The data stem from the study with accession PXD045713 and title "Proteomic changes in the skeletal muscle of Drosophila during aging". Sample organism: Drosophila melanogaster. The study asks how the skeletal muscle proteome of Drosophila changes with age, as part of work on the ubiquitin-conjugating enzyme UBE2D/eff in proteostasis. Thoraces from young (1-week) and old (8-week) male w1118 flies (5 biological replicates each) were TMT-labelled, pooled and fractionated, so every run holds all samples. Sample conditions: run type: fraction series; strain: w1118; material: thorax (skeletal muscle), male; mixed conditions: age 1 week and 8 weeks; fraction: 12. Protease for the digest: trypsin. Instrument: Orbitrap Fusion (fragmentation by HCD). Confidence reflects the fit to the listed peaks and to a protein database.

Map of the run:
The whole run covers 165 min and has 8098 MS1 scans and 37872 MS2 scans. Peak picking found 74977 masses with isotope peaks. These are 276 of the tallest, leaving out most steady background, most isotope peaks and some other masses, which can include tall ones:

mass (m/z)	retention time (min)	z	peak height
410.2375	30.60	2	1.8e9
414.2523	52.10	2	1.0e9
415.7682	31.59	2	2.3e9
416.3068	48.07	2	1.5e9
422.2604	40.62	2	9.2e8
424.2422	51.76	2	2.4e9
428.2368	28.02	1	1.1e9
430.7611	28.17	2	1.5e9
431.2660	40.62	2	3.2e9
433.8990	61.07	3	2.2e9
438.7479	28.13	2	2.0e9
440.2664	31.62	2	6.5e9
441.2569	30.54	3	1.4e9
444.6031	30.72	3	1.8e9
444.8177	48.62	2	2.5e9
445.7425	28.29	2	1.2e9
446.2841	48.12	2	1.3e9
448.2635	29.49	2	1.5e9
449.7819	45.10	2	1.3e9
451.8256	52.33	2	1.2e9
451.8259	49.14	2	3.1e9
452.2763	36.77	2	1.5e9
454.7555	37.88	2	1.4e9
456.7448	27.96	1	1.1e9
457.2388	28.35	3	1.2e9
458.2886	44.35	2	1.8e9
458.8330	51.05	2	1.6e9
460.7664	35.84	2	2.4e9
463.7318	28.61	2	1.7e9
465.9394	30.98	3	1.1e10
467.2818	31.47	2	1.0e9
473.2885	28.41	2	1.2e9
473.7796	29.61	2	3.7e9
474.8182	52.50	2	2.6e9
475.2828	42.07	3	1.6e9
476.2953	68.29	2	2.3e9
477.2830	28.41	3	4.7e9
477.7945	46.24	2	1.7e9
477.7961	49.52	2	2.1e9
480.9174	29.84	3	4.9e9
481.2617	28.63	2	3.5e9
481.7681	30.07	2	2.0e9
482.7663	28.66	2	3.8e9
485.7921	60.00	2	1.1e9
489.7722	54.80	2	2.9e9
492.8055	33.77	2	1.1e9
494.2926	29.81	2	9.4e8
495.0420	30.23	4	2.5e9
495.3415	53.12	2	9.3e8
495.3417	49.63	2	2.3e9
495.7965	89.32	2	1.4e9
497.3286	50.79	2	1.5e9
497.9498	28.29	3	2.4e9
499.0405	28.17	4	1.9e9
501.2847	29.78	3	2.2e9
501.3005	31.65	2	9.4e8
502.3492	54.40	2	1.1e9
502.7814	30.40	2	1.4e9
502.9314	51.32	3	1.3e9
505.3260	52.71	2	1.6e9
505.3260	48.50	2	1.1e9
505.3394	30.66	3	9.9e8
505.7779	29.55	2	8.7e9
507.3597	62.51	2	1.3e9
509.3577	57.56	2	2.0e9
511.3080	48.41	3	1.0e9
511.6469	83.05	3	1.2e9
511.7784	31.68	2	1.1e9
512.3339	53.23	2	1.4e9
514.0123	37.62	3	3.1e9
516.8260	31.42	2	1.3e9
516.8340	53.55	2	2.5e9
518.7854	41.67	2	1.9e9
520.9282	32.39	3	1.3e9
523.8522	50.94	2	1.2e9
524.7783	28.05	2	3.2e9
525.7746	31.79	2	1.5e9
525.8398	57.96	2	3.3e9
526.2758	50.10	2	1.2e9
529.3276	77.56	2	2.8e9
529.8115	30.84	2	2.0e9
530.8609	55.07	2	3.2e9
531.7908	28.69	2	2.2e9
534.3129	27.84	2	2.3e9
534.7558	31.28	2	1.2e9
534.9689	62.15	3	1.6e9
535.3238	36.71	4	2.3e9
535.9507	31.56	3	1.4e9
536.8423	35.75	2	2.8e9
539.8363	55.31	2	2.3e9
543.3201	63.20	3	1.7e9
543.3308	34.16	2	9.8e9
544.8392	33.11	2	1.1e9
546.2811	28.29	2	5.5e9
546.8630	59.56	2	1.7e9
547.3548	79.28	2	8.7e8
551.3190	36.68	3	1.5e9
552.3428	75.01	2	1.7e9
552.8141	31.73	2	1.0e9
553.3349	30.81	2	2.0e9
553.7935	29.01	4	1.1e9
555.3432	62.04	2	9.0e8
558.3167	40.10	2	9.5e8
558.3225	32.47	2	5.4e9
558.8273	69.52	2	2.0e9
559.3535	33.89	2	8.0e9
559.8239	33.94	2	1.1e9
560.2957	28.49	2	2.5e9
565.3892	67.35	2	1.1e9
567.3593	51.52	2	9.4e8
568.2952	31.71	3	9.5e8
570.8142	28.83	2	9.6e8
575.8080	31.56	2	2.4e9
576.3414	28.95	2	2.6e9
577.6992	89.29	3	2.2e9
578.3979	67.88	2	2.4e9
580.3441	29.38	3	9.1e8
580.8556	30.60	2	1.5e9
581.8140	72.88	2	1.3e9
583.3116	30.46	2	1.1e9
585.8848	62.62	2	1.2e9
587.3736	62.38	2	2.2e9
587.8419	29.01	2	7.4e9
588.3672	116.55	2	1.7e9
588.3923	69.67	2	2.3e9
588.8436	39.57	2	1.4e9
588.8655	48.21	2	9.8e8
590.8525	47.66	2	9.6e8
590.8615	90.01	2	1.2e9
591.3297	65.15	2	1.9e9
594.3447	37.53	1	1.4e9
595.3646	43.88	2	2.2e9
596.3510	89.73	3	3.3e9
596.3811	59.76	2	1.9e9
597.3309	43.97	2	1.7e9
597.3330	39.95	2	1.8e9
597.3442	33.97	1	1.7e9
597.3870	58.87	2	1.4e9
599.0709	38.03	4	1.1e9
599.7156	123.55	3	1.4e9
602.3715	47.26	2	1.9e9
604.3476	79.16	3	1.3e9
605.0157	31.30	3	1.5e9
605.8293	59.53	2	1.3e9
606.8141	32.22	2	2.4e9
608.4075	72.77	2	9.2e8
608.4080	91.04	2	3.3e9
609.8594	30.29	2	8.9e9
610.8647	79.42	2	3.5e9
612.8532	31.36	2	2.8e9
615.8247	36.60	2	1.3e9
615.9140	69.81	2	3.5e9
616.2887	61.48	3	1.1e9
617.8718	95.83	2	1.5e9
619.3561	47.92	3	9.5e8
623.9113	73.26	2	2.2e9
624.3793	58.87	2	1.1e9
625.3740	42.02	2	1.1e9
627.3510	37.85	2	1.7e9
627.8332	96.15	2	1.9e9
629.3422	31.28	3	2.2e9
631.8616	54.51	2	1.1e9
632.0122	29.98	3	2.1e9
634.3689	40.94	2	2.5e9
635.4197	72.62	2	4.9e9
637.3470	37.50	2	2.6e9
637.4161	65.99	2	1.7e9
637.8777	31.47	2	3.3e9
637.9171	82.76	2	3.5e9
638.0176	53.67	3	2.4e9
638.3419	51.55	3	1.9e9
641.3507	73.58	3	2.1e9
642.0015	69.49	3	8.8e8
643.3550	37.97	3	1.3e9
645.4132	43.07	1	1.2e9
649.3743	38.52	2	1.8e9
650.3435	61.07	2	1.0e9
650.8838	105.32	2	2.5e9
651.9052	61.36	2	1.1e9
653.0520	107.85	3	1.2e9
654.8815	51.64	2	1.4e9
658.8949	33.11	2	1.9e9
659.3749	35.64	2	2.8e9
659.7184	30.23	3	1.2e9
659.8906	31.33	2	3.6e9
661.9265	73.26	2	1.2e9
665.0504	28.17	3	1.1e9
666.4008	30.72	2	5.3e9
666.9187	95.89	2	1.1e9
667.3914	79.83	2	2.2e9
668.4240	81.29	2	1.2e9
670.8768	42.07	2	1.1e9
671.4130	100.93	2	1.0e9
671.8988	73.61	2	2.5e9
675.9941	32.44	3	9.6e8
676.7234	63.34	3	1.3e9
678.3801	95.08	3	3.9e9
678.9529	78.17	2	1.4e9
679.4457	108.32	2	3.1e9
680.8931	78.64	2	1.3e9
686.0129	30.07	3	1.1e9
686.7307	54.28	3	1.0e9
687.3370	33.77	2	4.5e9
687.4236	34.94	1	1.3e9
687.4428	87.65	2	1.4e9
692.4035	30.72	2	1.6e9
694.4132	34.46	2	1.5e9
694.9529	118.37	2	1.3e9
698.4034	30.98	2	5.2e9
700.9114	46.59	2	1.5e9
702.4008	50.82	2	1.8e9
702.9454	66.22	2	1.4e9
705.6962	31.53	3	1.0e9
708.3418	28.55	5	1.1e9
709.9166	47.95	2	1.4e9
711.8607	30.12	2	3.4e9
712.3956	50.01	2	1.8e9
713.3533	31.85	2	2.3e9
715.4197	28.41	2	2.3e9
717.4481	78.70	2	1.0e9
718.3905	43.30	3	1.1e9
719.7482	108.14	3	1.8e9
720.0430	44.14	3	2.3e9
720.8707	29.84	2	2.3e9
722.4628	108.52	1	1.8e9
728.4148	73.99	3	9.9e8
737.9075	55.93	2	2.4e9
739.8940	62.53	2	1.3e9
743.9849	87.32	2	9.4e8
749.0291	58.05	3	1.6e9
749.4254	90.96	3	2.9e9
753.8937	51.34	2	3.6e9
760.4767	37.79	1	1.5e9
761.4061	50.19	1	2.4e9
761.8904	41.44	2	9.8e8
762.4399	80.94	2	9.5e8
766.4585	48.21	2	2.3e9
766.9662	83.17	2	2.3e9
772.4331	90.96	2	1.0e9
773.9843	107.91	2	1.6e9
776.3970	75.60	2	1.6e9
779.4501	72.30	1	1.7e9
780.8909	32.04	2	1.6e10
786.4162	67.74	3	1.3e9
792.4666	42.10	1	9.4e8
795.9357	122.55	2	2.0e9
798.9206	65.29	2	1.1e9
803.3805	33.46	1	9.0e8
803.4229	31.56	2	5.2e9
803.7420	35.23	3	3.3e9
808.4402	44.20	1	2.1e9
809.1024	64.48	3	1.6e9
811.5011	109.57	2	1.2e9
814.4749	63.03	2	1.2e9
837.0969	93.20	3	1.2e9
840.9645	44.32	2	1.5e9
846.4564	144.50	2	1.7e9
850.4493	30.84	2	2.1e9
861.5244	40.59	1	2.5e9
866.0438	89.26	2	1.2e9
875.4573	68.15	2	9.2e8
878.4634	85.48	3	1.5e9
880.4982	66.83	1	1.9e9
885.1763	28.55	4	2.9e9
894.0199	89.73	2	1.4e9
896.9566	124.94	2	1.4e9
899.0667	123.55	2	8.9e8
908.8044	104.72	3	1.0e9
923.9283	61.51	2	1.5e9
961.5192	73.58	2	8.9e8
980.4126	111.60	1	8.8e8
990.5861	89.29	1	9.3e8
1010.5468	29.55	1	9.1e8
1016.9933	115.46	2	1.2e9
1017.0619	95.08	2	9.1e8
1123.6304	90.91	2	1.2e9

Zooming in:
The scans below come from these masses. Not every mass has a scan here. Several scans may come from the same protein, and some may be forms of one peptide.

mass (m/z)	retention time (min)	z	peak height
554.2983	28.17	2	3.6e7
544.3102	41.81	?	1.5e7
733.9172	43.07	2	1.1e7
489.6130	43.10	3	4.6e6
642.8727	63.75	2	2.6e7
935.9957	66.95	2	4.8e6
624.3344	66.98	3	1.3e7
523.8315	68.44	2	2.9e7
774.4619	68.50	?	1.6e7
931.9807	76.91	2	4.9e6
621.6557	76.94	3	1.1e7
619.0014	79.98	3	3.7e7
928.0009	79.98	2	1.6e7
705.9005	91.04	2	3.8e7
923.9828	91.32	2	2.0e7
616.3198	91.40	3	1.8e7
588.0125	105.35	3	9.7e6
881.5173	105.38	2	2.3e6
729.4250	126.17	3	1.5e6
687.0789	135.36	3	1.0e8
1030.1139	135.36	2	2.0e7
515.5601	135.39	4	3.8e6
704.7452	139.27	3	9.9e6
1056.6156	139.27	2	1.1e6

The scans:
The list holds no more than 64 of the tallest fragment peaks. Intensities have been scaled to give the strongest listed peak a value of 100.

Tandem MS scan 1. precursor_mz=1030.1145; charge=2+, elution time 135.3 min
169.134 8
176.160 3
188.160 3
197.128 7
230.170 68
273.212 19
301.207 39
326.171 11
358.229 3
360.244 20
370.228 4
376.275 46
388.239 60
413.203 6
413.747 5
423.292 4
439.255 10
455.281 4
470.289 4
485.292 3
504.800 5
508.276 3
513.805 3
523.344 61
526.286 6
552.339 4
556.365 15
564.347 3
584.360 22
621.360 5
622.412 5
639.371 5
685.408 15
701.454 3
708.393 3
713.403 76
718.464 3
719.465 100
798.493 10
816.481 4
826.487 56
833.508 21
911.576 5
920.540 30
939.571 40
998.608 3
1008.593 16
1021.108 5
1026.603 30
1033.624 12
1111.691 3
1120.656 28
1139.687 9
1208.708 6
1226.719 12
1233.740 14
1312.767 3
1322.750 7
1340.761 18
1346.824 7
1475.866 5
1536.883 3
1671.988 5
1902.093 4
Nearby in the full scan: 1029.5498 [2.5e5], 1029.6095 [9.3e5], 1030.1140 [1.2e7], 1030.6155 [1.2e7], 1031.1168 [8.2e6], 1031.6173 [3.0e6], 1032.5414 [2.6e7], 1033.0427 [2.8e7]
Candidate sequences:
* (+229.16)-ASPVELLSLSNPVFK(+229.16) (prob. 0.99)
Protein: Microsomal glutathione S-transferase 1 (Mgstl-RA, E4NKK2)
Explained peaks: 169.134: internal-PV-CO; 197.128: internal-PV; 230.170: intact tag; 273.212: a1; 301.207: b1; 326.171: internal-PVE; 360.244: a2; 370.228: b2-H2O; 376.275: y1; 388.239: b2; 413.203: internal-SPVE; 439.255: internal-PVEL; 485.292: b3; 523.344: y2; 552.339: internal-PVELL; 556.365: a4; 584.360: b4; 622.412: y3; 639.371: internal-PVELLS; 685.408: a5; 701.454: y4-H2O; 713.403: b5; 719.465: y4; 798.493: a6; 816.481: y5-NH3; 826.487: b6; 833.508: y5; 911.576: a7; 920.540: y6; 939.571: b7; 998.608: a8; 1008.593: b8-H2O; 1021.108: p-H2O++; 1026.603: b8; 1033.624: y7; 1111.691: a9; 1120.656: y8; 1139.687: b9; 1208.708: b10-H2O; 1226.719: b10; 1233.740: y9; 1312.767: a11; 1322.750: b11-H2O; 1340.761: b11; 1346.824: y10; 1475.866: y11; 1536.883: b13; 1671.988: y13

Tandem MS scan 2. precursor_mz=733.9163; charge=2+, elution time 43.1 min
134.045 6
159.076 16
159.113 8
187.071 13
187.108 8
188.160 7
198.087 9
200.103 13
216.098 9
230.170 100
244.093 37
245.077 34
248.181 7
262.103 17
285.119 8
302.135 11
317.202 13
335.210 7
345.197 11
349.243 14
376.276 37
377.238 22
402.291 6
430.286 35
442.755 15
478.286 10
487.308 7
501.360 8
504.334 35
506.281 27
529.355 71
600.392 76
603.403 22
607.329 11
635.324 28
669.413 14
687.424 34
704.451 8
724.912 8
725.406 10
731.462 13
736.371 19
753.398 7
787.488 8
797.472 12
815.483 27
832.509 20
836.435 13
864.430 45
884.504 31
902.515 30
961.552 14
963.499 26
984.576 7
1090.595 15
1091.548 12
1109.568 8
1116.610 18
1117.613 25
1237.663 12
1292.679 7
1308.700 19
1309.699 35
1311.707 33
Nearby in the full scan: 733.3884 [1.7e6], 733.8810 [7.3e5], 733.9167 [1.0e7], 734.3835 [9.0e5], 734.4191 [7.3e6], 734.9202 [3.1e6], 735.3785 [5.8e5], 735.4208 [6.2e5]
Candidate sequences:
* (+229.16)-FEETQVQK(+229.16) (prob. 0.99)
Protein: Hyrax (hyx, Q9VHI1)
Explained peaks: 230.170: intact tag; 349.243: a1; 376.276: y1; 377.238: b1; 478.286: a2; 487.308: y2-NH3; 504.334: y2; 506.281: b2; 603.403: y3; 607.329: a3; 635.324: b3; 724.912: p-H2O++; 725.406: p-NH3++; 731.462: y4; 736.371: b4; 815.483: y5-NH3; 832.509: y5; 836.435: a5; 864.430: b5; 961.552: y6; 963.499: b6; 1090.595: y7; 1091.548: b7

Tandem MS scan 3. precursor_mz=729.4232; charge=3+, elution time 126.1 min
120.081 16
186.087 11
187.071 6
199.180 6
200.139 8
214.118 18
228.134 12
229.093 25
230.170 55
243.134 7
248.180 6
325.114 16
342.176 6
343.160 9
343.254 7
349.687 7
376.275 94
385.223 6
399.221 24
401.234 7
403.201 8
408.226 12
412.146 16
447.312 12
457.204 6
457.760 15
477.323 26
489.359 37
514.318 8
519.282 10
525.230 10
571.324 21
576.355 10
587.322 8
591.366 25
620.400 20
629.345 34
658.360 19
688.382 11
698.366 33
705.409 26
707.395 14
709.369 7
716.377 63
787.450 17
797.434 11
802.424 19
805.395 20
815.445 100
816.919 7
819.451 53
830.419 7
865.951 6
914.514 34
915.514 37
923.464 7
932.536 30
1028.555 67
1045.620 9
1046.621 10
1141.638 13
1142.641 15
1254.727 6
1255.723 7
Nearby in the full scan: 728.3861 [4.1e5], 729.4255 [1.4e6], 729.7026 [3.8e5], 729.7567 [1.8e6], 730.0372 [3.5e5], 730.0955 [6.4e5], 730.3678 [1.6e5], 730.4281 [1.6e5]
Candidate sequences:
* (+229.16)-GNLDSVVNLLINNNTK(+229.16) (prob. 0.99)
Protein: GM09415p (CG4853, Q95S44)
Explained peaks: 200.139: internal-NL-CO; 214.118: internal-VN; 228.134: internal-NL; 229.093: internal-NN; 230.170: intact tag; 342.176: internal-INN; 343.160: internal-NLD; 376.275: y1; 401.234: b2; 477.323: y2; 514.318: b3; 591.366: y3; 629.345: b4; 688.382: y4-NH3; 698.366: b5-H2O; 705.409: y4; 716.377: b5; 787.450: a6; 797.434: b6-H2O; 802.424: y5-NH3; 815.445: b6; 819.451: y5; 914.514: b7; 915.514: y6-NH3; 932.536: y6; 1028.555: b8; 1045.620: y7; 1046.621: y7 13C; 1141.638: b9; 1142.641: b9 13C; 1254.727: b10; 1255.723: y9-NH3

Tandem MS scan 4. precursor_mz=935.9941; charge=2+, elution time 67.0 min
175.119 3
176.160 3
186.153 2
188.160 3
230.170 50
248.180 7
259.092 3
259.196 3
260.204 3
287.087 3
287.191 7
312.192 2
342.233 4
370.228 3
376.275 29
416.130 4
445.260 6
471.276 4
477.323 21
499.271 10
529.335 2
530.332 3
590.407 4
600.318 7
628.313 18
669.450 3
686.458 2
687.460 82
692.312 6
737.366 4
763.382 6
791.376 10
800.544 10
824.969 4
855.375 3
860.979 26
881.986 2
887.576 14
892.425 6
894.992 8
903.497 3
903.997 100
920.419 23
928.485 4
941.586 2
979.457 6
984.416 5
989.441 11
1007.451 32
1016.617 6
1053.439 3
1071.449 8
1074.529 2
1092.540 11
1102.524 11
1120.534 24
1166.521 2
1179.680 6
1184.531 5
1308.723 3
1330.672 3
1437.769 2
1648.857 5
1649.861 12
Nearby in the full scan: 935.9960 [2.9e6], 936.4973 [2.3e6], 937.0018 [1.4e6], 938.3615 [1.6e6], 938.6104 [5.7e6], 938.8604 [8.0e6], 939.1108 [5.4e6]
Candidate sequences:
* (+229.16)-GM(+15.99)EEYESLPLTK(+229.16) (prob. 0.99)
Protein: 5-formyltetrahydrofolate cyclo-ligase (CG34424-RA, H9XQB1)
Explained peaks: 230.170: intact tag; 259.196: a1; 287.191: b1; 312.192: internal-PLT; 370.228: b2-CH4SO; 376.275: y1; 477.323: y2; 499.271: b3-CH4SO; 590.407: y3; 628.313: b4-CH4SO; 669.450: y4-H2O; 687.460: y4; 692.312: b4; 791.376: b5-CH4SO; 800.544: y5; 855.375: b5; 887.576: y6; 903.997: p-CH4SO++; 920.419: b6-CH4SO; 984.416: b6; 1007.451: b7-CH4SO; 1016.617: y7; 1053.439: b7-H2O; 1071.449: b7; 1120.534: b8-CH4SO; 1166.521: b8-H2O; 1179.680: y8; 1184.531: b8; 1308.723: y9; 1330.672: b10-CH4SO; 1437.769: y10

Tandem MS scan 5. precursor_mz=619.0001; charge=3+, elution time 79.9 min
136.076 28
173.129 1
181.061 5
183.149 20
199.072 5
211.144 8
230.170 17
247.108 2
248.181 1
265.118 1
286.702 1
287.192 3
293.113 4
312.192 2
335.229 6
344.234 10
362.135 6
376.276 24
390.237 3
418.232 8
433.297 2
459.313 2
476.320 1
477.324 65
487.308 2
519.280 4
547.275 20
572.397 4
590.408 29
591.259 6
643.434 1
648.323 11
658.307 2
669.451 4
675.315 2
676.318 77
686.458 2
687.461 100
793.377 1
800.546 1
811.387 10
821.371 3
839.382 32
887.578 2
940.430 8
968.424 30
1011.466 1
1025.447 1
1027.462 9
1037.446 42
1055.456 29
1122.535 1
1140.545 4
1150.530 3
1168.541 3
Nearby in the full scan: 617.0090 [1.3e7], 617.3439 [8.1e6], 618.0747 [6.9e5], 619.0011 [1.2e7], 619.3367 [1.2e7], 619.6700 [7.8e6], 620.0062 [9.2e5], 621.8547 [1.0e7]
Against scan 4, this peptide measures about 16.00 Da lighter. Shared peaks include that scan's b1, y1, y2, y3, y4, y5 and y6. Moved by the same mass: that scan's b4 to 676.318, b5 to 839.382, b6 to 968.424, b7 to 1055.456, b8 to 1168.541.
Candidate sequences:
* (+229.16)-GMEEYESLPLTK(+229.16) (prob. 0.99)
Protein: 5-formyltetrahydrofolate cyclo-ligase (CG34424-RA, H9XQB1)
Explained peaks: 136.076: Imm-Y; 183.149: internal-LP-CO; 211.144: internal-LP; 230.170: intact tag; 265.118: internal-EY-CO; 286.702: y3-H2O++; 287.192: b1; 293.113: internal-EY; 312.192: internal-PLT; 335.229: y4-H2O++; 344.234: y4++; 376.276: y1; 390.237: a2; 418.232: b2; 459.313: y2-H2O; 477.324: y2; 519.280: a3; 547.275: b3; 572.397: y3-H2O; 590.408: y3; 648.323: a4; 658.307: b4-H2O; 669.451: y4-H2O; 676.318: b4; 687.461: y4; 800.546: y5; 811.387: a5; 821.371: b5-H2O; 839.382: b5; 887.578: y6; 940.430: a6; 968.424: b6; 1027.462: a7; 1037.446: b7-H2O; 1055.456: b7; 1140.545: a8; 1150.530: b8-H2O; 1168.541: b8

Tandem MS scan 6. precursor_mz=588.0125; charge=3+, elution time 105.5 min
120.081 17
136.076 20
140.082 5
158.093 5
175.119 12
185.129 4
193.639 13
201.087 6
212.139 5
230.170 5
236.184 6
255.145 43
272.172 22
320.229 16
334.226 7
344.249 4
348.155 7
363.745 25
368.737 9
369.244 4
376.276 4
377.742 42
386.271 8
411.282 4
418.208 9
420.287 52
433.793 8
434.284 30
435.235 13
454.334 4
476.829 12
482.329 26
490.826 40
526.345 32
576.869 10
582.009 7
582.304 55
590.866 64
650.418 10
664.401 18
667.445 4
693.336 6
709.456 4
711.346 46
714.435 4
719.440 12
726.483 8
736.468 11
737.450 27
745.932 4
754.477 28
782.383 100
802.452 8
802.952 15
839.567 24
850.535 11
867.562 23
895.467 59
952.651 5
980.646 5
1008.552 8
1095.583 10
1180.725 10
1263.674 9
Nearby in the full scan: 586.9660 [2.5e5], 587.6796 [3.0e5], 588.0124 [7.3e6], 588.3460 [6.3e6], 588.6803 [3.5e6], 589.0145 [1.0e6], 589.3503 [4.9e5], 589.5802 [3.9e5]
Candidate sequences:
* (+229.16)-RIPASILAEFYPR (prob. 0.99)
Protein: V-type proton ATPase subunit B (Vha55, P31409)
Explained peaks: 120.081: Imm-F; 136.076: Imm-Y; 158.093: y1-NH3; 175.119: y1; 185.129: internal-LA; 193.639: b1++; 201.087: internal-AE; 230.170: intact tag; 255.145: y2-NH3; 272.172: y2; 334.226: b4++; 348.155: internal-AEF; 368.737: b5-H2O++; 377.742: b5++; 386.271: b1; 418.208: y3-NH3; 434.284: b6++; 435.235: y3; 482.329: b2-NH3; 490.826: b7++; 526.345: b8++; 582.009: p-H2O+++; 582.304: y4; 590.866: b9++; 650.418: b4-NH3; 664.401: b10++; 667.445: b4; 693.336: y5-H2O; 711.346: y5; 726.483: a5; 736.468: b5-H2O; 737.450: b5-NH3; 745.932: b11++; 754.477: b5; 782.383: y6; 839.567: a6; 850.535: b6-NH3; 867.562: b6; 895.467: y7; 952.651: a7; 980.646: b7; 1008.552: y8; 1095.583: y9; 1180.725: b9; 1263.674: y11

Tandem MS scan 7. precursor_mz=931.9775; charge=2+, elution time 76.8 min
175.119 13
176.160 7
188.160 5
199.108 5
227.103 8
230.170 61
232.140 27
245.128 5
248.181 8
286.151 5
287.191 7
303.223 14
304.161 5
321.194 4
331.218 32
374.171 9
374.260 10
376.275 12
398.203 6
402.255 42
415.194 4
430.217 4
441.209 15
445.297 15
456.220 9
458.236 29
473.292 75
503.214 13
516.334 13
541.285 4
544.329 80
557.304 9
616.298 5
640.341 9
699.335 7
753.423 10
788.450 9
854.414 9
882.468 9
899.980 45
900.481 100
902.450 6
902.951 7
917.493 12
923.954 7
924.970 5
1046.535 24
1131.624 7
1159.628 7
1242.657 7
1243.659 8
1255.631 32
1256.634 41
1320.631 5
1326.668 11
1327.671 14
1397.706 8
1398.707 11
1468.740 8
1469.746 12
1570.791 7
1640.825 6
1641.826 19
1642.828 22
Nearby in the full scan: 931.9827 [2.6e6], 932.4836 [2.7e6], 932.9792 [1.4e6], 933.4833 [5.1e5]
Candidate sequences:
* (+229.16)-TAAAPFEEIM(+15.99)VPEGR (prob. 0.99)
Protein: Crossveinless d (cv-d, Q9VF24)
Explained peaks: 175.119: y1; 230.170: intact tag; 232.140: y2; 303.223: a1; 331.218: b1; 374.171: internal-PFE; 374.260: a2; 402.255: b2; 441.209: y4-NH3; 445.297: a3; 458.236: y4; 473.292: b3; 503.214: internal-PFEE; 516.334: a4; 544.329: b4; 557.304: y5; 616.298: internal-PFEEI; 640.341: y6-CH4SO; 753.423: y7-CH4SO; 788.450: b6; 882.468: y8-CH4SO; 899.980: p-CH4SO++; 917.493: b7; 1046.535: b8; 1131.624: a9; 1159.628: b9; 1242.657: b10-CH4SO; 1243.659: b10-CH4SO 13C; 1255.631: y11-CH4SO; 1256.634: y11-CH4SO 13C; 1326.668: y12-CH4SO; 1327.671: y12-CH4SO 13C; 1397.706: y13-CH4SO; 1398.707: y13-CH4SO 13C; 1468.740: y14-CH4SO; 1469.746: y14-CH4SO 13C

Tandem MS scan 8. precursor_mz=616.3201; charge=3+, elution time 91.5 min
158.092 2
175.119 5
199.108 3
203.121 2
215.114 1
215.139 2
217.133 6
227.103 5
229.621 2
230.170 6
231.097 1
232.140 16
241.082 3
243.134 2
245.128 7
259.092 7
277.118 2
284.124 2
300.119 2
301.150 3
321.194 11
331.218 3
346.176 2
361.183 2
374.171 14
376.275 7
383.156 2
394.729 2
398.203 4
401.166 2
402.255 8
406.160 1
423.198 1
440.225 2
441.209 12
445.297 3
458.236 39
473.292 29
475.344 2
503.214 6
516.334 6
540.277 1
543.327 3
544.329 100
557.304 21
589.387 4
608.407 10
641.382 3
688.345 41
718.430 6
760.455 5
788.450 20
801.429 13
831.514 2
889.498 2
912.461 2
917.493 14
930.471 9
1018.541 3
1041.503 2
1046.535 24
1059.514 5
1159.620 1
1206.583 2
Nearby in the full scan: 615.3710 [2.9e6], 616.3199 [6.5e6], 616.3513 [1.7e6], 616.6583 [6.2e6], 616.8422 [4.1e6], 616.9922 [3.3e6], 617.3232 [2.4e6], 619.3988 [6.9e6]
Against scan 7, this peptide measures about 16.00 Da lighter. Recurring here: that scan's b6, b7, b8, b9, y1, y2, y4 and y5.
Candidate sequences:
* (+229.16)-TAAAPFEEIMVPEGR (prob. 0.90)
Protein: Crossveinless d (cv-d, Q9VF24)
Explained peaks: 158.092: y1-NH3; 175.119: y1; 199.108: internal-PE-CO; 215.114: y2-NH3; 215.139: internal-EI-CO; 217.133: internal-PF-CO; 227.103: internal-PE; 229.621: y4++; 230.170: intact tag; 231.097: internal-EE-CO; 232.140: y2; 241.082: internal-EE-H2O; 243.134: internal-EI; 245.128: internal-PF; 259.092: internal-EE; 277.118: internal-FE; 284.124: internal-PEG; 331.218: b1; 361.183: y3; 374.171: internal-PFE; 402.255: b2; 406.160: internal-FEE; 440.225: y4-H2O; 441.209: y4-NH3; 445.297: a3; 458.236: y4; 473.292: b3; 503.214: internal-PFEE; 516.334: a4; 540.277: y5-NH3; 544.329: b4; 557.304: y5; 641.382: b5; 688.345: y6; 760.455: a6; 788.450: b6; 801.429: y7; 889.498: a7; 912.461: y8-H2O; 917.493: b7; 930.471: y8; 1018.541: a8; 1041.503: y9-H2O; 1046.535: b8; 1059.514: y9; 1159.620: b9; 1206.583: y10

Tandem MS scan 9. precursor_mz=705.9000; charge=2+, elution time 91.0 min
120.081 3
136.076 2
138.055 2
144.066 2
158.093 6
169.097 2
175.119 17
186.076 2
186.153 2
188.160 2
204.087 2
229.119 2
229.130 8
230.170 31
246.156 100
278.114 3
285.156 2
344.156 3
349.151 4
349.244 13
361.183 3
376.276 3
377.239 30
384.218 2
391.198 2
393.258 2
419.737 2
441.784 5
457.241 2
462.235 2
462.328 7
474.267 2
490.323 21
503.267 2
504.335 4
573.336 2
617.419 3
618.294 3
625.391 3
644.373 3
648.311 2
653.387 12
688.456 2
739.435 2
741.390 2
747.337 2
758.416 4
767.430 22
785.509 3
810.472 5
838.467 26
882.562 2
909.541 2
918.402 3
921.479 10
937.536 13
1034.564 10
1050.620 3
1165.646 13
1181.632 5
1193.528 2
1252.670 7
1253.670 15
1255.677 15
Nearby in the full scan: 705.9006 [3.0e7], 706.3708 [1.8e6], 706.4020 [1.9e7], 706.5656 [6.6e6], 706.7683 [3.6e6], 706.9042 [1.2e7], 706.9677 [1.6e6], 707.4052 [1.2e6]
Candidate sequences:
* (+229.16)-FIYNAVLDAR (prob. 0.99)
Protein: Xaa-Pro dipeptidase (Dip-C, Q9VG79)
Explained peaks: 120.081: Imm-F; 136.076: Imm-Y; 158.093: y1-NH3; 175.119: y1; 229.119: internal-LD; 229.130: y2-NH3; 230.170: intact tag; 246.156: y2; 278.114: internal-YN; 285.156: internal-NAV; 344.156: y3-NH3; 349.151: internal-YNA; 349.244: a1; 361.183: y3; 377.239: b1; 391.198: internal-IYN; 457.241: y4-NH3; 462.235: internal-IYNA; 462.328: a2; 474.267: y4; 490.323: b2; 573.336: y5; 625.391: a3; 644.373: y6; 653.387: b3; 739.435: a4; 741.390: y7-NH3; 758.416: y7; 767.430: b4; 810.472: a5; 838.467: b5; 909.541: a6; 921.479: y8; 937.536: b6; 1034.564: y9; 1050.620: b7; 1165.646: b8

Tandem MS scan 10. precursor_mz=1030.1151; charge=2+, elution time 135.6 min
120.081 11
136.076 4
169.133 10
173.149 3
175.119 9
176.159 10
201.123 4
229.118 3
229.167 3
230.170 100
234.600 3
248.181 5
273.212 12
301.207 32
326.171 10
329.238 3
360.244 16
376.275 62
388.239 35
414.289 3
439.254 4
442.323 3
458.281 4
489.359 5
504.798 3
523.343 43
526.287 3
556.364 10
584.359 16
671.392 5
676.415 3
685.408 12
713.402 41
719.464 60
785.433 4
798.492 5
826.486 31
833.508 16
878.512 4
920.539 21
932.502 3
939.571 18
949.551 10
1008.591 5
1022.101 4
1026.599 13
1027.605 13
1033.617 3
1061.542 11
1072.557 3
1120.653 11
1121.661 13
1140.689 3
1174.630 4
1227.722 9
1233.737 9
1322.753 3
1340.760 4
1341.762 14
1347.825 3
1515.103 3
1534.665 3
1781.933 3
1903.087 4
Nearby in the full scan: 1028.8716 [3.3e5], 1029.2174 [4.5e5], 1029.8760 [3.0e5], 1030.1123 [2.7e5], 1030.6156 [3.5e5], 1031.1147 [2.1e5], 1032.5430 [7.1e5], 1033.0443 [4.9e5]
Same precursor as scan 1 and at about the same time. Shared peaks include that scan's y1, y2, y4, y5, y6, y7, y8 and y9.
Candidate sequences:
* (+229.16)-ASPVELLSLSNPVFK(+229.16) (prob. 0.99)
Protein: Microsomal glutathione S-transferase 1 (Mgstl-RA, E4NKK2)
Explained peaks: 120.081: Imm-F; 201.123: internal-LS; 229.118: internal-VE; 230.170: intact tag; 273.212: a1; 301.207: b1; 326.171: internal-PVE; 360.244: a2; 376.275: y1; 388.239: b2; 439.254: internal-PVEL; 523.343: y2; 556.364: a4; 584.359: b4; 685.408: a5; 713.402: b5; 719.464: y4; 798.492: a6; 826.486: b6; 833.508: y5; 920.539: y6; 939.571: b7; 1008.591: b8-H2O; 1026.599: b8; 1027.605: b8 13C; 1033.617: y7; 1120.653: y8; 1121.661: y8 13C; 1233.737: y9; 1322.753: b11-H2O; 1340.760: b11

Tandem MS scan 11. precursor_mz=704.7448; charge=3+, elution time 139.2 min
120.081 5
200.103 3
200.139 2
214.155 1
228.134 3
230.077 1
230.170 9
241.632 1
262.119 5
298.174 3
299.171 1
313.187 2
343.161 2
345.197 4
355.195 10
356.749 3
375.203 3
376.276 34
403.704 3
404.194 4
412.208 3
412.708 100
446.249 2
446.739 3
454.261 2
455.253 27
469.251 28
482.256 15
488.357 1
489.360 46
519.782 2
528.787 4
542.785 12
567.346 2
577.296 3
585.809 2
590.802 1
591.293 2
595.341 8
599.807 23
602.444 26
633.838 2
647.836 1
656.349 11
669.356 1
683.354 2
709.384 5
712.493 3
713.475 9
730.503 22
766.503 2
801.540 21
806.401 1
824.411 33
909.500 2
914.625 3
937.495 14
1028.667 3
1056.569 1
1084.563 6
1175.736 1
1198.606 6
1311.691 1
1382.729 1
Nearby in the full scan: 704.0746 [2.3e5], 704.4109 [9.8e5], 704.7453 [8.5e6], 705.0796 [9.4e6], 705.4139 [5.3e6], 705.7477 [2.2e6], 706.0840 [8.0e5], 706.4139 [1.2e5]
Candidate sequences:
* (+229.16)-DHLNDIFNLAQLLK(+229.16) (prob. 0.99)
Protein: Multifunctional protein r (r, P05990)
Explained peaks: 120.081: Imm-F; 200.103: internal-AQ; 200.139: internal-LN-CO; 228.134: internal-LN; 230.077: internal-ND; 230.170: intact tag; 241.632: b2++; 262.119: internal-FN; 298.174: b3++; 299.171: internal-NLA; 313.187: internal-LAQ; 343.161: internal-LND; 345.197: b1; 355.195: b4++; 375.203: internal-IFN; 376.276: y1; 403.704: b5-H2O++; 404.194: b5-NH3++; 412.708: b5++; 454.261: a2; 469.251: b6++; 482.256: b2; 489.360: y2; 542.785: b7++; 567.346: a3; 590.802: b8-H2O++; 591.293: b8-NH3++; 595.341: b3; 599.807: b8++; 602.444: y3; 647.836: b9-NH3++; 656.349: b9++; 683.354: b10-NH3++; 709.384: b4; 712.493: y4-H2O; 713.475: y4-NH3; 730.503: y4; 801.540: y5; 806.401: b5-H2O; 824.411: b5; 909.500: a6; 914.625: y6; 937.495: b6; 1028.667: y7; 1056.569: a7; 1084.563: b7; 1175.736: y8; 1198.606: b8; 1311.691: b9; 1382.729: b10

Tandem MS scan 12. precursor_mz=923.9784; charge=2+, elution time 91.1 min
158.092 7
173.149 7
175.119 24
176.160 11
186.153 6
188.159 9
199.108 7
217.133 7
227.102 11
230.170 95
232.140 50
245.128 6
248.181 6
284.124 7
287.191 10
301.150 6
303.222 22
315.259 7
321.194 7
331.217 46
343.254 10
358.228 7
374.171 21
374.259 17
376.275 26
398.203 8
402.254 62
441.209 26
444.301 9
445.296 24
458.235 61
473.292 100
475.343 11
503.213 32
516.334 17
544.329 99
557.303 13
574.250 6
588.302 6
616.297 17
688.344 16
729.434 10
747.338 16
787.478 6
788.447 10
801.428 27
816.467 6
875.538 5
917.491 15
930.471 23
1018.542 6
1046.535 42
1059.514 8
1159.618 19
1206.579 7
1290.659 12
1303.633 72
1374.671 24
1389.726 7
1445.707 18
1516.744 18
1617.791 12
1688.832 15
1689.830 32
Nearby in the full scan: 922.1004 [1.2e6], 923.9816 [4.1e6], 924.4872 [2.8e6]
Same neutral mass as scan 8, in a different charge state and at about the same time. Shared peaks include that scan's y2, y4, y5, y6, y7, y8, y9 and y10.
Candidate sequences:
* (+229.16)-TAAAPFEEIMVPEGR (prob. 0.99)
Protein: Crossveinless d (cv-d, Q9VF24)
Explained peaks: 158.092: y1-NH3; 175.119: y1; 199.108: internal-PE-CO; 217.133: internal-PF-CO; 227.102: internal-PE; 230.170: intact tag; 232.140: y2; 245.128: internal-PF; 284.124: internal-PEG; 303.222: a1; 331.217: b1; 374.171: internal-PFE; 374.259: a2; 402.254: b2; 441.209: y4-NH3; 445.296: a3; 458.235: y4; 473.292: b3; 503.213: internal-PFEE; 516.334: a4; 544.329: b4; 557.303: y5; 616.297: internal-PFEEI; 688.344: y6; 747.338: internal-PFEEIM; 788.447: b6; 801.428: y7; 917.491: b7; 930.471: y8; 1018.542: a8; 1046.535: b8; 1059.514: y9; 1159.618: b9; 1206.579: y10; 1290.659: b10; 1303.633: y11; 1374.671: y12; 1389.726: b11; 1445.707: y13; 1516.744: y14

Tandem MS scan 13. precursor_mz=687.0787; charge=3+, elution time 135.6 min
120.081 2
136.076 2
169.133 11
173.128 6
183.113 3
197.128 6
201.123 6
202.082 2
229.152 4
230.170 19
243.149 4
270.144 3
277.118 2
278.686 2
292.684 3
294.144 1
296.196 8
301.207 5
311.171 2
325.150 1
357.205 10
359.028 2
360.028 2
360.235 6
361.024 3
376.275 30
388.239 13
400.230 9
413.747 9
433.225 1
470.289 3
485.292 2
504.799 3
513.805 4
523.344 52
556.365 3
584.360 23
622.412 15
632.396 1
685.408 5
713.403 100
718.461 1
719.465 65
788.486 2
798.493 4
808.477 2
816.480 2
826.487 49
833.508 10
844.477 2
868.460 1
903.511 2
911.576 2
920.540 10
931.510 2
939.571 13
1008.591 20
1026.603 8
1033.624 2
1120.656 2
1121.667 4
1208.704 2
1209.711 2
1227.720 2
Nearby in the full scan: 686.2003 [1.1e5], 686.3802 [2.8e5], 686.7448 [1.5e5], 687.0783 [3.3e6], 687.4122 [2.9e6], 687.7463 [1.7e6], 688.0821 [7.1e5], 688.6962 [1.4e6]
The same neutral mass as scan 1, at another charge and at about the same time. Shared peaks include scan 1's y1, y2, y3, y4, y5, y6, y7 and y8.
Candidate sequences:
* (+229.16)-ASPVELLSLSNPVFK(+229.16) (prob. 0.99)
Protein: Microsomal glutathione S-transferase 1 (Mgstl-RA, E4NKK2)
Explained peaks: 120.081: Imm-F; 169.133: internal-PV-CO; 173.128: internal-LS-CO; 183.113: internal-LS-H2O; 197.128: internal-PV; 201.123: internal-LS; 202.082: internal-SN; 230.170: intact tag; 301.207: b1; 311.171: internal-NPV; 360.235: y4++; 376.275: y1; 388.239: b2; 485.292: b3; 523.344: y2; 556.365: a4; 584.360: b4; 622.412: y3; 685.408: a5; 713.403: b5; 719.465: y4; 798.493: a6; 808.477: b6-H2O; 816.480: y5-NH3; 826.487: b6; 833.508: y5; 903.511: y6-NH3; 911.576: a7; 920.540: y6; 939.571: b7; 1008.591: b8-H2O; 1026.603: b8; 1033.624: y7; 1120.656: y8; 1121.667: b9-H2O; 1208.704: b10-H2O; 1209.711: b10-H2O 13C

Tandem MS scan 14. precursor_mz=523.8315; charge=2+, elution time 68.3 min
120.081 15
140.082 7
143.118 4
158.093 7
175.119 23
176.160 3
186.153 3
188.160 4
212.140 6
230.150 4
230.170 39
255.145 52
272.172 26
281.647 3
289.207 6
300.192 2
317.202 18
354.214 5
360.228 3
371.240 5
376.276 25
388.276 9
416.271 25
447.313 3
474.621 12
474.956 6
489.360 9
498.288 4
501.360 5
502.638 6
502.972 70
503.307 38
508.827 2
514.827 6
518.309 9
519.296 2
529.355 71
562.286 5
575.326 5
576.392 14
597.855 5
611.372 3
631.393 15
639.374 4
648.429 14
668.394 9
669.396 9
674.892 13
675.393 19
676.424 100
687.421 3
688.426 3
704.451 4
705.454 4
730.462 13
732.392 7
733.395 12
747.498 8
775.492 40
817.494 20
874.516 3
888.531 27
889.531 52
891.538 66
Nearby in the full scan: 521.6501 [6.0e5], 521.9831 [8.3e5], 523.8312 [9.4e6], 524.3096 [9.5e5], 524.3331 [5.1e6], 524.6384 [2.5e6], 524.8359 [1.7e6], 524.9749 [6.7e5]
Candidate sequences:
* (+229.16)-SVLFVPR (prob. 0.99)
Protein: Xaa-Pro dipeptidase (Dip-C, Q9VG79)
Explained peaks: 120.081: Imm-F; 158.093: y1-NH3; 175.119: y1; 230.170: intact tag; 255.145: y2-NH3; 272.172: y2; 289.207: a1; 317.202: b1; 354.214: y3-NH3; 360.228: internal-VLF; 371.240: y3; 388.276: a2; 416.271: b2; 501.360: a3; 514.827: p-H2O++; 518.309: y4; 529.355: b3; 631.393: y5; 648.429: a4; 676.424: b4; 730.462: y6; 747.498: a5; 775.492: b5

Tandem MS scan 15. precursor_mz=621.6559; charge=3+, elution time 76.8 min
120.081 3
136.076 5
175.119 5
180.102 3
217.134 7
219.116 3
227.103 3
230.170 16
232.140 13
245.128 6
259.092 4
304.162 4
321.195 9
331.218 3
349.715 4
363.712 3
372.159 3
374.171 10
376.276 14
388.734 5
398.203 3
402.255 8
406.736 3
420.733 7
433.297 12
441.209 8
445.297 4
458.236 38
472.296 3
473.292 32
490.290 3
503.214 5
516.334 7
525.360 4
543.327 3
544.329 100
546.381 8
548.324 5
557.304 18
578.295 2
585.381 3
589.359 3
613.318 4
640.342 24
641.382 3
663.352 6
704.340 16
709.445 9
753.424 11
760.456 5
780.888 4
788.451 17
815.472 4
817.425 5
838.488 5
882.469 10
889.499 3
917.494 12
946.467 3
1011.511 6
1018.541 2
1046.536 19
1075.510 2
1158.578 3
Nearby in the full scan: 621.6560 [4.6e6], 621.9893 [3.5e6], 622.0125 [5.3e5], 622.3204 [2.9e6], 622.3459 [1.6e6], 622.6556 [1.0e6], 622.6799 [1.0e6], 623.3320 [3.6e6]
The same neutral mass as scan 7, in a different charge state and at about the same time. Recurring here: scan 7's b4, b6, b7, b8, y1, y2, y4 and y5.
Candidate sequences:
* (+229.16)-TAAAPFEEIM(+15.99)VPEGR (prob. 0.99)
Protein: Crossveinless d (cv-d, Q9VF24)
Explained peaks: 120.081: Imm-F; 175.119: y1; 217.134: internal-PF-CO; 227.103: internal-PE; 230.170: intact tag; 232.140: y2; 245.128: internal-PF; 259.092: internal-EE; 331.218: b1; 374.171: internal-PFE; 402.255: b2; 441.209: y4-NH3; 445.297: a3; 458.236: y4; 473.292: b3; 503.214: internal-PFEE; 516.334: a4; 544.329: b4; 557.304: y5; 640.342: y6-CH4SO; 641.382: b5; 704.340: y6; 753.424: y7-CH4SO; 760.456: a6; 788.451: b6; 817.425: y7; 882.469: y8-CH4SO; 889.499: a7; 917.494: b7; 946.467: y8; 1011.511: y9-CH4SO; 1018.541: a8; 1046.536: b8; 1075.510: y9; 1158.578: y10-CH4SO

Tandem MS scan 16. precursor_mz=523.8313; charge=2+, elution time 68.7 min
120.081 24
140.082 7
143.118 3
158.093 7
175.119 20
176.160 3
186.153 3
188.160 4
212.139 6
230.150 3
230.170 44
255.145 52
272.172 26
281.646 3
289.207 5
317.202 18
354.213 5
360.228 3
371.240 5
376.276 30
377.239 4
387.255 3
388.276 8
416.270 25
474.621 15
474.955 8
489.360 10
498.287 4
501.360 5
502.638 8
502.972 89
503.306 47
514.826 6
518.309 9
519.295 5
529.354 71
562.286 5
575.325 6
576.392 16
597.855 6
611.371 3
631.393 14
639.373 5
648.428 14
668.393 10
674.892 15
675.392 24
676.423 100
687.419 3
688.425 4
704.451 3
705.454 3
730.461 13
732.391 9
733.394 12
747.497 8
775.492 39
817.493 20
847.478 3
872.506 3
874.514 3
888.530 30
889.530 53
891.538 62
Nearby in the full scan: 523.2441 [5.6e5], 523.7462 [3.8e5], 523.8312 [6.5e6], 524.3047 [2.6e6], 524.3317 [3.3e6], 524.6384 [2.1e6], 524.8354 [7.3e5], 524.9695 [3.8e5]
The same precursor as scan 14 and at about the same time. The peaks in common include scan 14's b4, b5, y1, y2, y3, y4, y5 and y6.
Candidate sequences:
* (+229.16)-SVLFVPR (prob. 0.99)
Protein: Xaa-Pro dipeptidase (Dip-C, Q9VG79)
Explained peaks: 120.081: Imm-F; 158.093: y1-NH3; 175.119: y1; 230.170: intact tag; 255.145: y2-NH3; 272.172: y2; 289.207: a1; 317.202: b1; 354.213: y3-NH3; 360.228: internal-VLF; 371.240: y3; 388.276: a2; 416.270: b2; 501.360: a3; 514.826: p-H2O++; 518.309: y4; 529.354: b3; 631.393: y5; 648.428: a4; 676.423: b4; 730.461: y6; 747.497: a5; 775.492: b5

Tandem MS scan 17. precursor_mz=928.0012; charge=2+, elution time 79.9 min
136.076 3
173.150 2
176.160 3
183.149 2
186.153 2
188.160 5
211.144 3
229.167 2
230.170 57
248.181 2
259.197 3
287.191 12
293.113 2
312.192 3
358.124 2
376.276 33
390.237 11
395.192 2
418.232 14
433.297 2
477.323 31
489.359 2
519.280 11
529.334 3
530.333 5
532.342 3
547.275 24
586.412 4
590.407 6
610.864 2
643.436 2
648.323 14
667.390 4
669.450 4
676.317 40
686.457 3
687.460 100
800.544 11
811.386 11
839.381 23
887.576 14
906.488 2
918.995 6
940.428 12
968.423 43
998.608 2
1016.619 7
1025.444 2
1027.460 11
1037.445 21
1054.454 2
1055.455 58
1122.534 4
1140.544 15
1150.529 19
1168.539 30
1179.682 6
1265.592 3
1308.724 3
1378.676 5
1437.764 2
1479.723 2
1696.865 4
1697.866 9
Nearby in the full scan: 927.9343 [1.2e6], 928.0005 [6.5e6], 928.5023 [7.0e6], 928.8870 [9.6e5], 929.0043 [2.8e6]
Same neutral mass as scan 5, in a different charge state and at about the same time. Recurring here: scan 5's b7, b8, y1, y2, y3, y4, y5 and y6.
Candidate sequences:
* (+229.16)-GMEEYESLPLTK(+229.16) (prob. 0.99)
Protein: 5-formyltetrahydrofolate cyclo-ligase (CG34424-RA, H9XQB1)
Explained peaks: 136.076: Imm-Y; 183.149: internal-LP-CO; 211.144: internal-LP; 230.170: intact tag; 259.197: a1; 287.191: b1; 293.113: internal-EY; 312.192: internal-PLT; 376.276: y1; 390.237: a2; 418.232: b2; 477.323: y2; 519.280: a3; 547.275: b3; 590.407: y3; 648.323: a4; 669.450: y4-H2O; 676.317: b4; 687.460: y4; 800.544: y5; 811.386: a5; 839.381: b5; 887.576: y6; 918.995: p-H2O++; 940.428: a6; 968.423: b6; 998.608: y7-H2O; 1016.619: y7; 1027.460: a7; 1037.445: b7-H2O; 1055.455: b7; 1140.544: a8; 1150.529: b8-H2O; 1168.539: b8; 1179.682: y8; 1265.592: b9; 1308.724: y9; 1378.676: b10; 1437.764: y10; 1479.723: b11

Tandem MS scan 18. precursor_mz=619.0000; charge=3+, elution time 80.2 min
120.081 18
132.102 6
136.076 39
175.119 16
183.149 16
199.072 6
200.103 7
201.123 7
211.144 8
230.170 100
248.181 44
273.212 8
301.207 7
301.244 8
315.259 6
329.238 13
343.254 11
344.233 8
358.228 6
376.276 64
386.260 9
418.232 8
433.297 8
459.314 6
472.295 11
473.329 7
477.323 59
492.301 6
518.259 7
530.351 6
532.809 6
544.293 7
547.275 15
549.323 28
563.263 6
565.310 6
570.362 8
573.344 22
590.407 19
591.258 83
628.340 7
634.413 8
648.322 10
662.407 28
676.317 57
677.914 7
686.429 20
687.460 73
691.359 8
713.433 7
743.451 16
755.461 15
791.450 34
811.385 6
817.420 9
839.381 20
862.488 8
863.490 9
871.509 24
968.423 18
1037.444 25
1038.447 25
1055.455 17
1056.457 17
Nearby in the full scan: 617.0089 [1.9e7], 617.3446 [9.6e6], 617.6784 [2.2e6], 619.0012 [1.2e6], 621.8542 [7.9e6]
The same precursor as scan 5 and at about the same time. Shared peaks include that scan's b5, b6, b7, y1, y2, y3, y4 and y4++.
Candidate sequences:
* (+229.16)-GMEEYESLPLTK(+229.16) (prob. 0.99)
Protein: 5-formyltetrahydrofolate cyclo-ligase (CG34424-RA, H9XQB1)
Explained peaks: 136.076: Imm-Y; 230.170: intact tag; 344.233: y4++; 376.276: y1; 418.232: b2; 459.314: y2-H2O; 477.323: y2; 547.275: b3; 590.407: y3; 648.322: a4; 676.317: b4; 687.460: y4; 811.385: a5; 839.381: b5; 968.423: b6; 1037.444: b7-H2O; 1038.447: b7-H2O 13C; 1055.455: b7; 1056.457: b7 13C

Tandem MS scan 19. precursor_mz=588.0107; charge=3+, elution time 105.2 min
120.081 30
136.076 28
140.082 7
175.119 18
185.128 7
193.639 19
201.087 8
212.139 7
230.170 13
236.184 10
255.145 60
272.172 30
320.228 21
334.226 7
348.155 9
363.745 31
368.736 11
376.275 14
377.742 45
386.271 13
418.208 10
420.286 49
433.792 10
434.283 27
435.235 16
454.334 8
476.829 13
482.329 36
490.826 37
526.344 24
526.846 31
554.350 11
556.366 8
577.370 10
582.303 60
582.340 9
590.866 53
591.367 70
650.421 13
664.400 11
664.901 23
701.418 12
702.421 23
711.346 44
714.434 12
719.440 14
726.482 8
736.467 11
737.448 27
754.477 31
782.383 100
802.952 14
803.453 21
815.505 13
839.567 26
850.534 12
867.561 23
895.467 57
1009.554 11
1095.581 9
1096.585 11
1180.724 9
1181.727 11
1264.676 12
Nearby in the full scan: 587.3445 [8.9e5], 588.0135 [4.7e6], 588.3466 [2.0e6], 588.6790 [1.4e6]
The same precursor as scan 6 and at about the same time. The peaks in common include scan 6's y1, y2, y3, y4, y5, y6, y7 and y9.
Candidate sequences:
* (+229.16)-RIPASILAEFYPR (prob. 0.99)
Protein: V-type proton ATPase subunit B (Vha55, P31409)
Explained peaks: 120.081: Imm-F; 136.076: Imm-Y; 175.119: y1; 185.128: internal-LA; 193.639: b1++; 201.087: internal-AE; 230.170: intact tag; 255.145: y2-NH3; 272.172: y2; 334.226: b4++; 348.155: internal-AEF; 368.736: b5-H2O++; 377.742: b5++; 386.271: b1; 418.208: y3-NH3; 434.283: b6++; 435.235: y3; 482.329: b2-NH3; 490.826: b7++; 526.344: b8++; 526.846: b8++ 13C; 582.303: y4; 582.340: p-NH3+++; 590.866: b9++; 591.367: b9++ 13C; 650.421: b4-NH3; 664.400: b10++; 711.346: y5; 726.482: a5; 736.467: b5-H2O; 737.448: b5-NH3; 754.477: b5; 782.383: y6; 839.567: a6; 850.534: b6-NH3; 867.561: b6; 895.467: y7; 1095.581: y9; 1096.585: y9 13C; 1180.724: b9; 1181.727: b9 13C

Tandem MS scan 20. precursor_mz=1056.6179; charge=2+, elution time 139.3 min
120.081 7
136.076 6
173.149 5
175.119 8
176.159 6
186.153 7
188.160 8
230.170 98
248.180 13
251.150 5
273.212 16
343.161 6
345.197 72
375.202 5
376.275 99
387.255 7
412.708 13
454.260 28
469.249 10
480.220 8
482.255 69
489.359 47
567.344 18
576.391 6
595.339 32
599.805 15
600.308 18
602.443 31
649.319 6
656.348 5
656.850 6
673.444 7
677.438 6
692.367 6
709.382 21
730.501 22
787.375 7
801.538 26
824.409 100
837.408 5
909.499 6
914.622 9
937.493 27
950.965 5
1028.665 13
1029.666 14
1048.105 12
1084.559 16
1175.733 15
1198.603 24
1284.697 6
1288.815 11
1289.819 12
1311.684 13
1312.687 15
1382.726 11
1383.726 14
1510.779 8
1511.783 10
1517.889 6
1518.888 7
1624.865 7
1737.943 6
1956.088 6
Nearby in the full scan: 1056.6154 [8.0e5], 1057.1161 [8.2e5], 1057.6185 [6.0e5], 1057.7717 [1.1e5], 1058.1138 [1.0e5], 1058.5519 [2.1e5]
Same neutral mass as scan 11, at another charge and at about the same time. Shared peaks include that scan's y1, y2, y3, y4, y5, y6, y7 and y8.
Candidate sequences:
* (+229.16)-DHLNDIFNLAQLLK(+229.16) (prob. 0.99)
Protein: Multifunctional protein r (r, P05990)
Explained peaks: 120.081: Imm-F; 230.170: intact tag; 251.150: internal-HL; 343.161: internal-LND; 345.197: b1; 375.202: internal-IFN; 376.275: y1; 454.260: a2; 480.220: internal-HLND; 482.255: b2; 489.359: y2; 567.344: a3; 595.339: b3; 599.805: b8++; 600.308: b8++ 13C; 602.443: y3; 656.348: b9++; 656.850: b9++ 13C; 709.382: b4; 730.501: y4; 801.538: y5; 824.409: b5; 909.499: a6; 914.622: y6; 937.493: b6; 1028.665: y7; 1029.666: y7 13C; 1048.105: p-NH3++; 1084.559: b7; 1175.733: y8; 1198.603: b8; 1288.815: y9; 1289.819: y9 13C; 1311.684: b9; 1312.687: b9 13C; 1382.726: b10; 1383.726: b10 13C; 1510.779: b11; 1511.783: b11 13C; 1517.889: y11; 1518.888: y11 13C

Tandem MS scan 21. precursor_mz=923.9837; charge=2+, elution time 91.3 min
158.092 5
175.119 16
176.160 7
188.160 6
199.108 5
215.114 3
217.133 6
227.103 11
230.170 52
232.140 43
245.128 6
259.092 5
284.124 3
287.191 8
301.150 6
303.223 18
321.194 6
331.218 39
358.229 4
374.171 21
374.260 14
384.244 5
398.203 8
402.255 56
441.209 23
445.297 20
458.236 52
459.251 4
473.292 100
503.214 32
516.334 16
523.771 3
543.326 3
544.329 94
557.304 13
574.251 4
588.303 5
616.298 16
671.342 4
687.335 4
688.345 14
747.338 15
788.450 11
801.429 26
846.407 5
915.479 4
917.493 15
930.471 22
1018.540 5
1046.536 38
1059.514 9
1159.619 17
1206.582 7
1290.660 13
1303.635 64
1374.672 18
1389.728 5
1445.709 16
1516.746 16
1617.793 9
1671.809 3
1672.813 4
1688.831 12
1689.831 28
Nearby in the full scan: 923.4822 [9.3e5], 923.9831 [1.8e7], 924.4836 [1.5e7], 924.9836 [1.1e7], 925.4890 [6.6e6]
Same precursor as scan 12 and at about the same time. Recurring here: that scan's y7, y8, y9, y10, y11, y12, y13 and y14.
Candidate sequences:
* (+229.16)-TAAAPFEEIMVPEGR (prob. 0.99)
Protein: Crossveinless d (cv-d, Q9VF24)
Explained peaks: 158.092: y1-NH3; 175.119: y1; 199.108: internal-PE-CO; 215.114: y2-NH3; 217.133: internal-PF-CO; 227.103: internal-PE; 230.170: intact tag; 232.140: y2; 245.128: internal-PF; 259.092: internal-EE; 284.124: internal-PEG; 303.223: a1; 331.218: b1; 374.171: internal-PFE; 374.260: a2; 384.244: b2-H2O; 402.255: b2; 441.209: y4-NH3; 445.297: a3; 458.236: y4; 473.292: b3; 503.214: internal-PFEE; 516.334: a4; 544.329: b4; 557.304: y5; 616.298: internal-PFEEI; 688.345: y6; 747.338: internal-PFEEIM; 788.450: b6; 801.429: y7; 917.493: b7; 930.471: y8; 1018.540: a8; 1046.536: b8; 1059.514: y9; 1159.619: b9; 1206.582: y10; 1290.660: b10; 1303.635: y11; 1374.672: y12; 1389.728: b11; 1445.709: y13; 1516.746: y14

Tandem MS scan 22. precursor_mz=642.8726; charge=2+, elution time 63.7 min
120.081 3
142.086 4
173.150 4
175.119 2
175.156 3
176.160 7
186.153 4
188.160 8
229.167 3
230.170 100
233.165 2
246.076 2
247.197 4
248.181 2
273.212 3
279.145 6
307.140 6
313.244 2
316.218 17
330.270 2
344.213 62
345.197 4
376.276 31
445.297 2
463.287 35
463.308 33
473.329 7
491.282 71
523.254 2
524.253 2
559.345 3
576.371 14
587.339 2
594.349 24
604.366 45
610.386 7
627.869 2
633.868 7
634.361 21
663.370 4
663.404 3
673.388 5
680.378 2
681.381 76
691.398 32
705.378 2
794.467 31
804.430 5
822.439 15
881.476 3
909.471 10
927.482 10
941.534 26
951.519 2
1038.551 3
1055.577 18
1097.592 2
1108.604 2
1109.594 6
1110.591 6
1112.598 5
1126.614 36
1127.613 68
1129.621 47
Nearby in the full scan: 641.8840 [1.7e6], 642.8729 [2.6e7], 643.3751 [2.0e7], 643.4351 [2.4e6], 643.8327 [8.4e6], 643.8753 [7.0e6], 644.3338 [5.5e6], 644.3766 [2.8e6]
Candidate sequences:
* (+229.16)-NFISMSK(+229.16) (prob. 0.99)
Protein: Solute carrier family 12 member 9 (Dmel\CG10413, Q9VJ75)
Explained peaks: 120.081: Imm-F; 230.170: intact tag; 316.218: a1; 344.213: b1; 376.276: y1; 445.297: y2-H2O; 463.287: a2; 463.308: y2; 491.282: b2; 576.371: a3; 587.339: b3-NH3; 594.349: y3; 604.366: b3; 633.868: p-H2O++; 634.361: p-NH3++; 663.370: y4-H2O; 663.404: a4; 673.388: b4-H2O; 681.381: y4; 691.398: b4; 794.467: y5; 804.430: b5-H2O; 822.439: b5; 881.476: a6; 909.471: b6; 941.534: y6

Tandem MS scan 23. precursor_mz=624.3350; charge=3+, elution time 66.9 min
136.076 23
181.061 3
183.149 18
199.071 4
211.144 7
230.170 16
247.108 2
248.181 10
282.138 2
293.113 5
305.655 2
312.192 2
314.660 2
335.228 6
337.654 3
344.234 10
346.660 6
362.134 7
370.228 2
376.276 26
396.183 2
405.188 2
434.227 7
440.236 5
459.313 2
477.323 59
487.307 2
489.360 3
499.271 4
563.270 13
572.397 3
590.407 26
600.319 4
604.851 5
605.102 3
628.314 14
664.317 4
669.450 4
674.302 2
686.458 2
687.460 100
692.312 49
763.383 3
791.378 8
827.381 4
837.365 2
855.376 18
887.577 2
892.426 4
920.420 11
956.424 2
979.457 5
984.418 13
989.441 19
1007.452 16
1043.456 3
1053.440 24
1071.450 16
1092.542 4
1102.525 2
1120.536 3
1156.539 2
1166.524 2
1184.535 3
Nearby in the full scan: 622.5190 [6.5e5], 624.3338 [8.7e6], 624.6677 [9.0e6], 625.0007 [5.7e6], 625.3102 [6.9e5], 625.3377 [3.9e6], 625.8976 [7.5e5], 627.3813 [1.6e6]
Same neutral mass as scan 4, at another charge and at about the same time. Shared peaks include that scan's b6, b7, b8, y1, y2, y3, y4 and y6.
Candidate sequences:
* (+229.16)-GM(+15.99)EEYESLPLTK(+229.16) (prob. 0.99)
Protein: 5-formyltetrahydrofolate cyclo-ligase (CG34424-RA, H9XQB1)
Explained peaks: 136.076: Imm-Y; 183.149: internal-LP-CO; 211.144: internal-LP; 230.170: intact tag; 293.113: internal-EY; 312.192: internal-PLT; 335.228: y4-H2O++; 344.234: y4++; 370.228: b2-CH4SO; 376.276: y1; 434.227: b2; 459.313: y2-H2O; 477.323: y2; 499.271: b3-CH4SO; 563.270: b3; 572.397: y3-H2O; 590.407: y3; 628.314: b4-CH4SO; 664.317: a4; 669.450: y4-H2O; 674.302: b4-H2O; 687.460: y4; 692.312: b4; 791.378: b5-CH4SO; 827.381: a5; 837.365: b5-H2O; 855.376: b5; 887.577: y6; 920.420: b6-CH4SO; 956.424: a6; 984.418: b6; 1007.452: b7-CH4SO; 1043.456: a7; 1053.440: b7-H2O; 1071.450: b7; 1120.536: b8-CH4SO; 1156.539: a8; 1166.524: b8-H2O; 1184.535: b8

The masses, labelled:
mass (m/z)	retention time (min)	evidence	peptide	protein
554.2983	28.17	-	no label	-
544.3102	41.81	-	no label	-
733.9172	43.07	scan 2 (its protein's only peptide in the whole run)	(+229.16)-FEETQVQK(+229.16)	hyx (rests on one peptide)
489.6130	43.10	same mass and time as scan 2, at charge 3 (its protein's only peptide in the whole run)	(+229.16)-FEETQVQK(+229.16)	hyx (rests on one peptide)
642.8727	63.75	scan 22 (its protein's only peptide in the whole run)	(+229.16)-NFISMSK(+229.16)	Solute carrier family 12 member 9 (Q9VJ75) (rests on one peptide)
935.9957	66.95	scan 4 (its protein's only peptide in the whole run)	(+229.16)-GM(+15.99)EEYESLPLTK(+229.16)	5-formyltetrahydrofolate cyclo-ligase (H9XQB1) (rests on one peptide)
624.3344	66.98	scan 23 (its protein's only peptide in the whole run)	(+229.16)-GM(+15.99)EEYESLPLTK(+229.16)	5-formyltetrahydrofolate cyclo-ligase (H9XQB1) (rests on one peptide)
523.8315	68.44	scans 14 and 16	(+229.16)-SVLFVPR	Dip-C
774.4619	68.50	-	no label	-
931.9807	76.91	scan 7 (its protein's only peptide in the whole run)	(+229.16)-TAAAPFEEIM(+15.99)VPEGR	cv-d (rests on one peptide)
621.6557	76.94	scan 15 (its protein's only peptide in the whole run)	(+229.16)-TAAAPFEEIM(+15.99)VPEGR	cv-d (rests on one peptide)
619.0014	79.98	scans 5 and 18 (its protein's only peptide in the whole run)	(+229.16)-GMEEYESLPLTK(+229.16)	5-formyltetrahydrofolate cyclo-ligase (H9XQB1) (rests on one peptide)
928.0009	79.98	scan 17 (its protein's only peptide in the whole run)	(+229.16)-GMEEYESLPLTK(+229.16)	5-formyltetrahydrofolate cyclo-ligase (H9XQB1) (rests on one peptide)
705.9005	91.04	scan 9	(+229.16)-FIYNAVLDAR	Dip-C
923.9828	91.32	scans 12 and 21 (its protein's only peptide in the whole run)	(+229.16)-TAAAPFEEIMVPEGR	cv-d (rests on one peptide)
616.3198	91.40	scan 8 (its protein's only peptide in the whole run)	(+229.16)-TAAAPFEEIMVPEGR	cv-d (rests on one peptide)
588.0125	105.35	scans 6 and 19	(+229.16)-RIPASILAEFYPR	Vha55
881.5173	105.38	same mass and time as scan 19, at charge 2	(+229.16)-RIPASILAEFYPR	Vha55
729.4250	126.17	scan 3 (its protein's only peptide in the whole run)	(+229.16)-GNLDSVVNLLINNNTK(+229.16)	GM09415p (Q95S44) (rests on one peptide)
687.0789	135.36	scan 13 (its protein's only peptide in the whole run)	(+229.16)-ASPVELLSLSNPVFK(+229.16)	Mgstl-RA (rests on one peptide)
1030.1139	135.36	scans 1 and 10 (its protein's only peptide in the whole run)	(+229.16)-ASPVELLSLSNPVFK(+229.16)	Mgstl-RA (rests on one peptide)
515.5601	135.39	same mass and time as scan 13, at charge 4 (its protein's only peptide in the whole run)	(+229.16)-ASPVELLSLSNPVFK(+229.16)	Mgstl-RA (rests on one peptide)
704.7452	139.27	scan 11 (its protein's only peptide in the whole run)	(+229.16)-DHLNDIFNLAQLLK(+229.16)	r (rests on one peptide)
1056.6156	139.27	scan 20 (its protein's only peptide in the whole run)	(+229.16)-DHLNDIFNLAQLLK(+229.16)	r (rests on one peptide)

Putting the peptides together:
- Scans 9, 14 and 16: 2 peptides of Xaa-Pro dipeptidase (Dip-C, Q9VG79). These scans cover residues 96-102 and 307-316 of its 491 residues.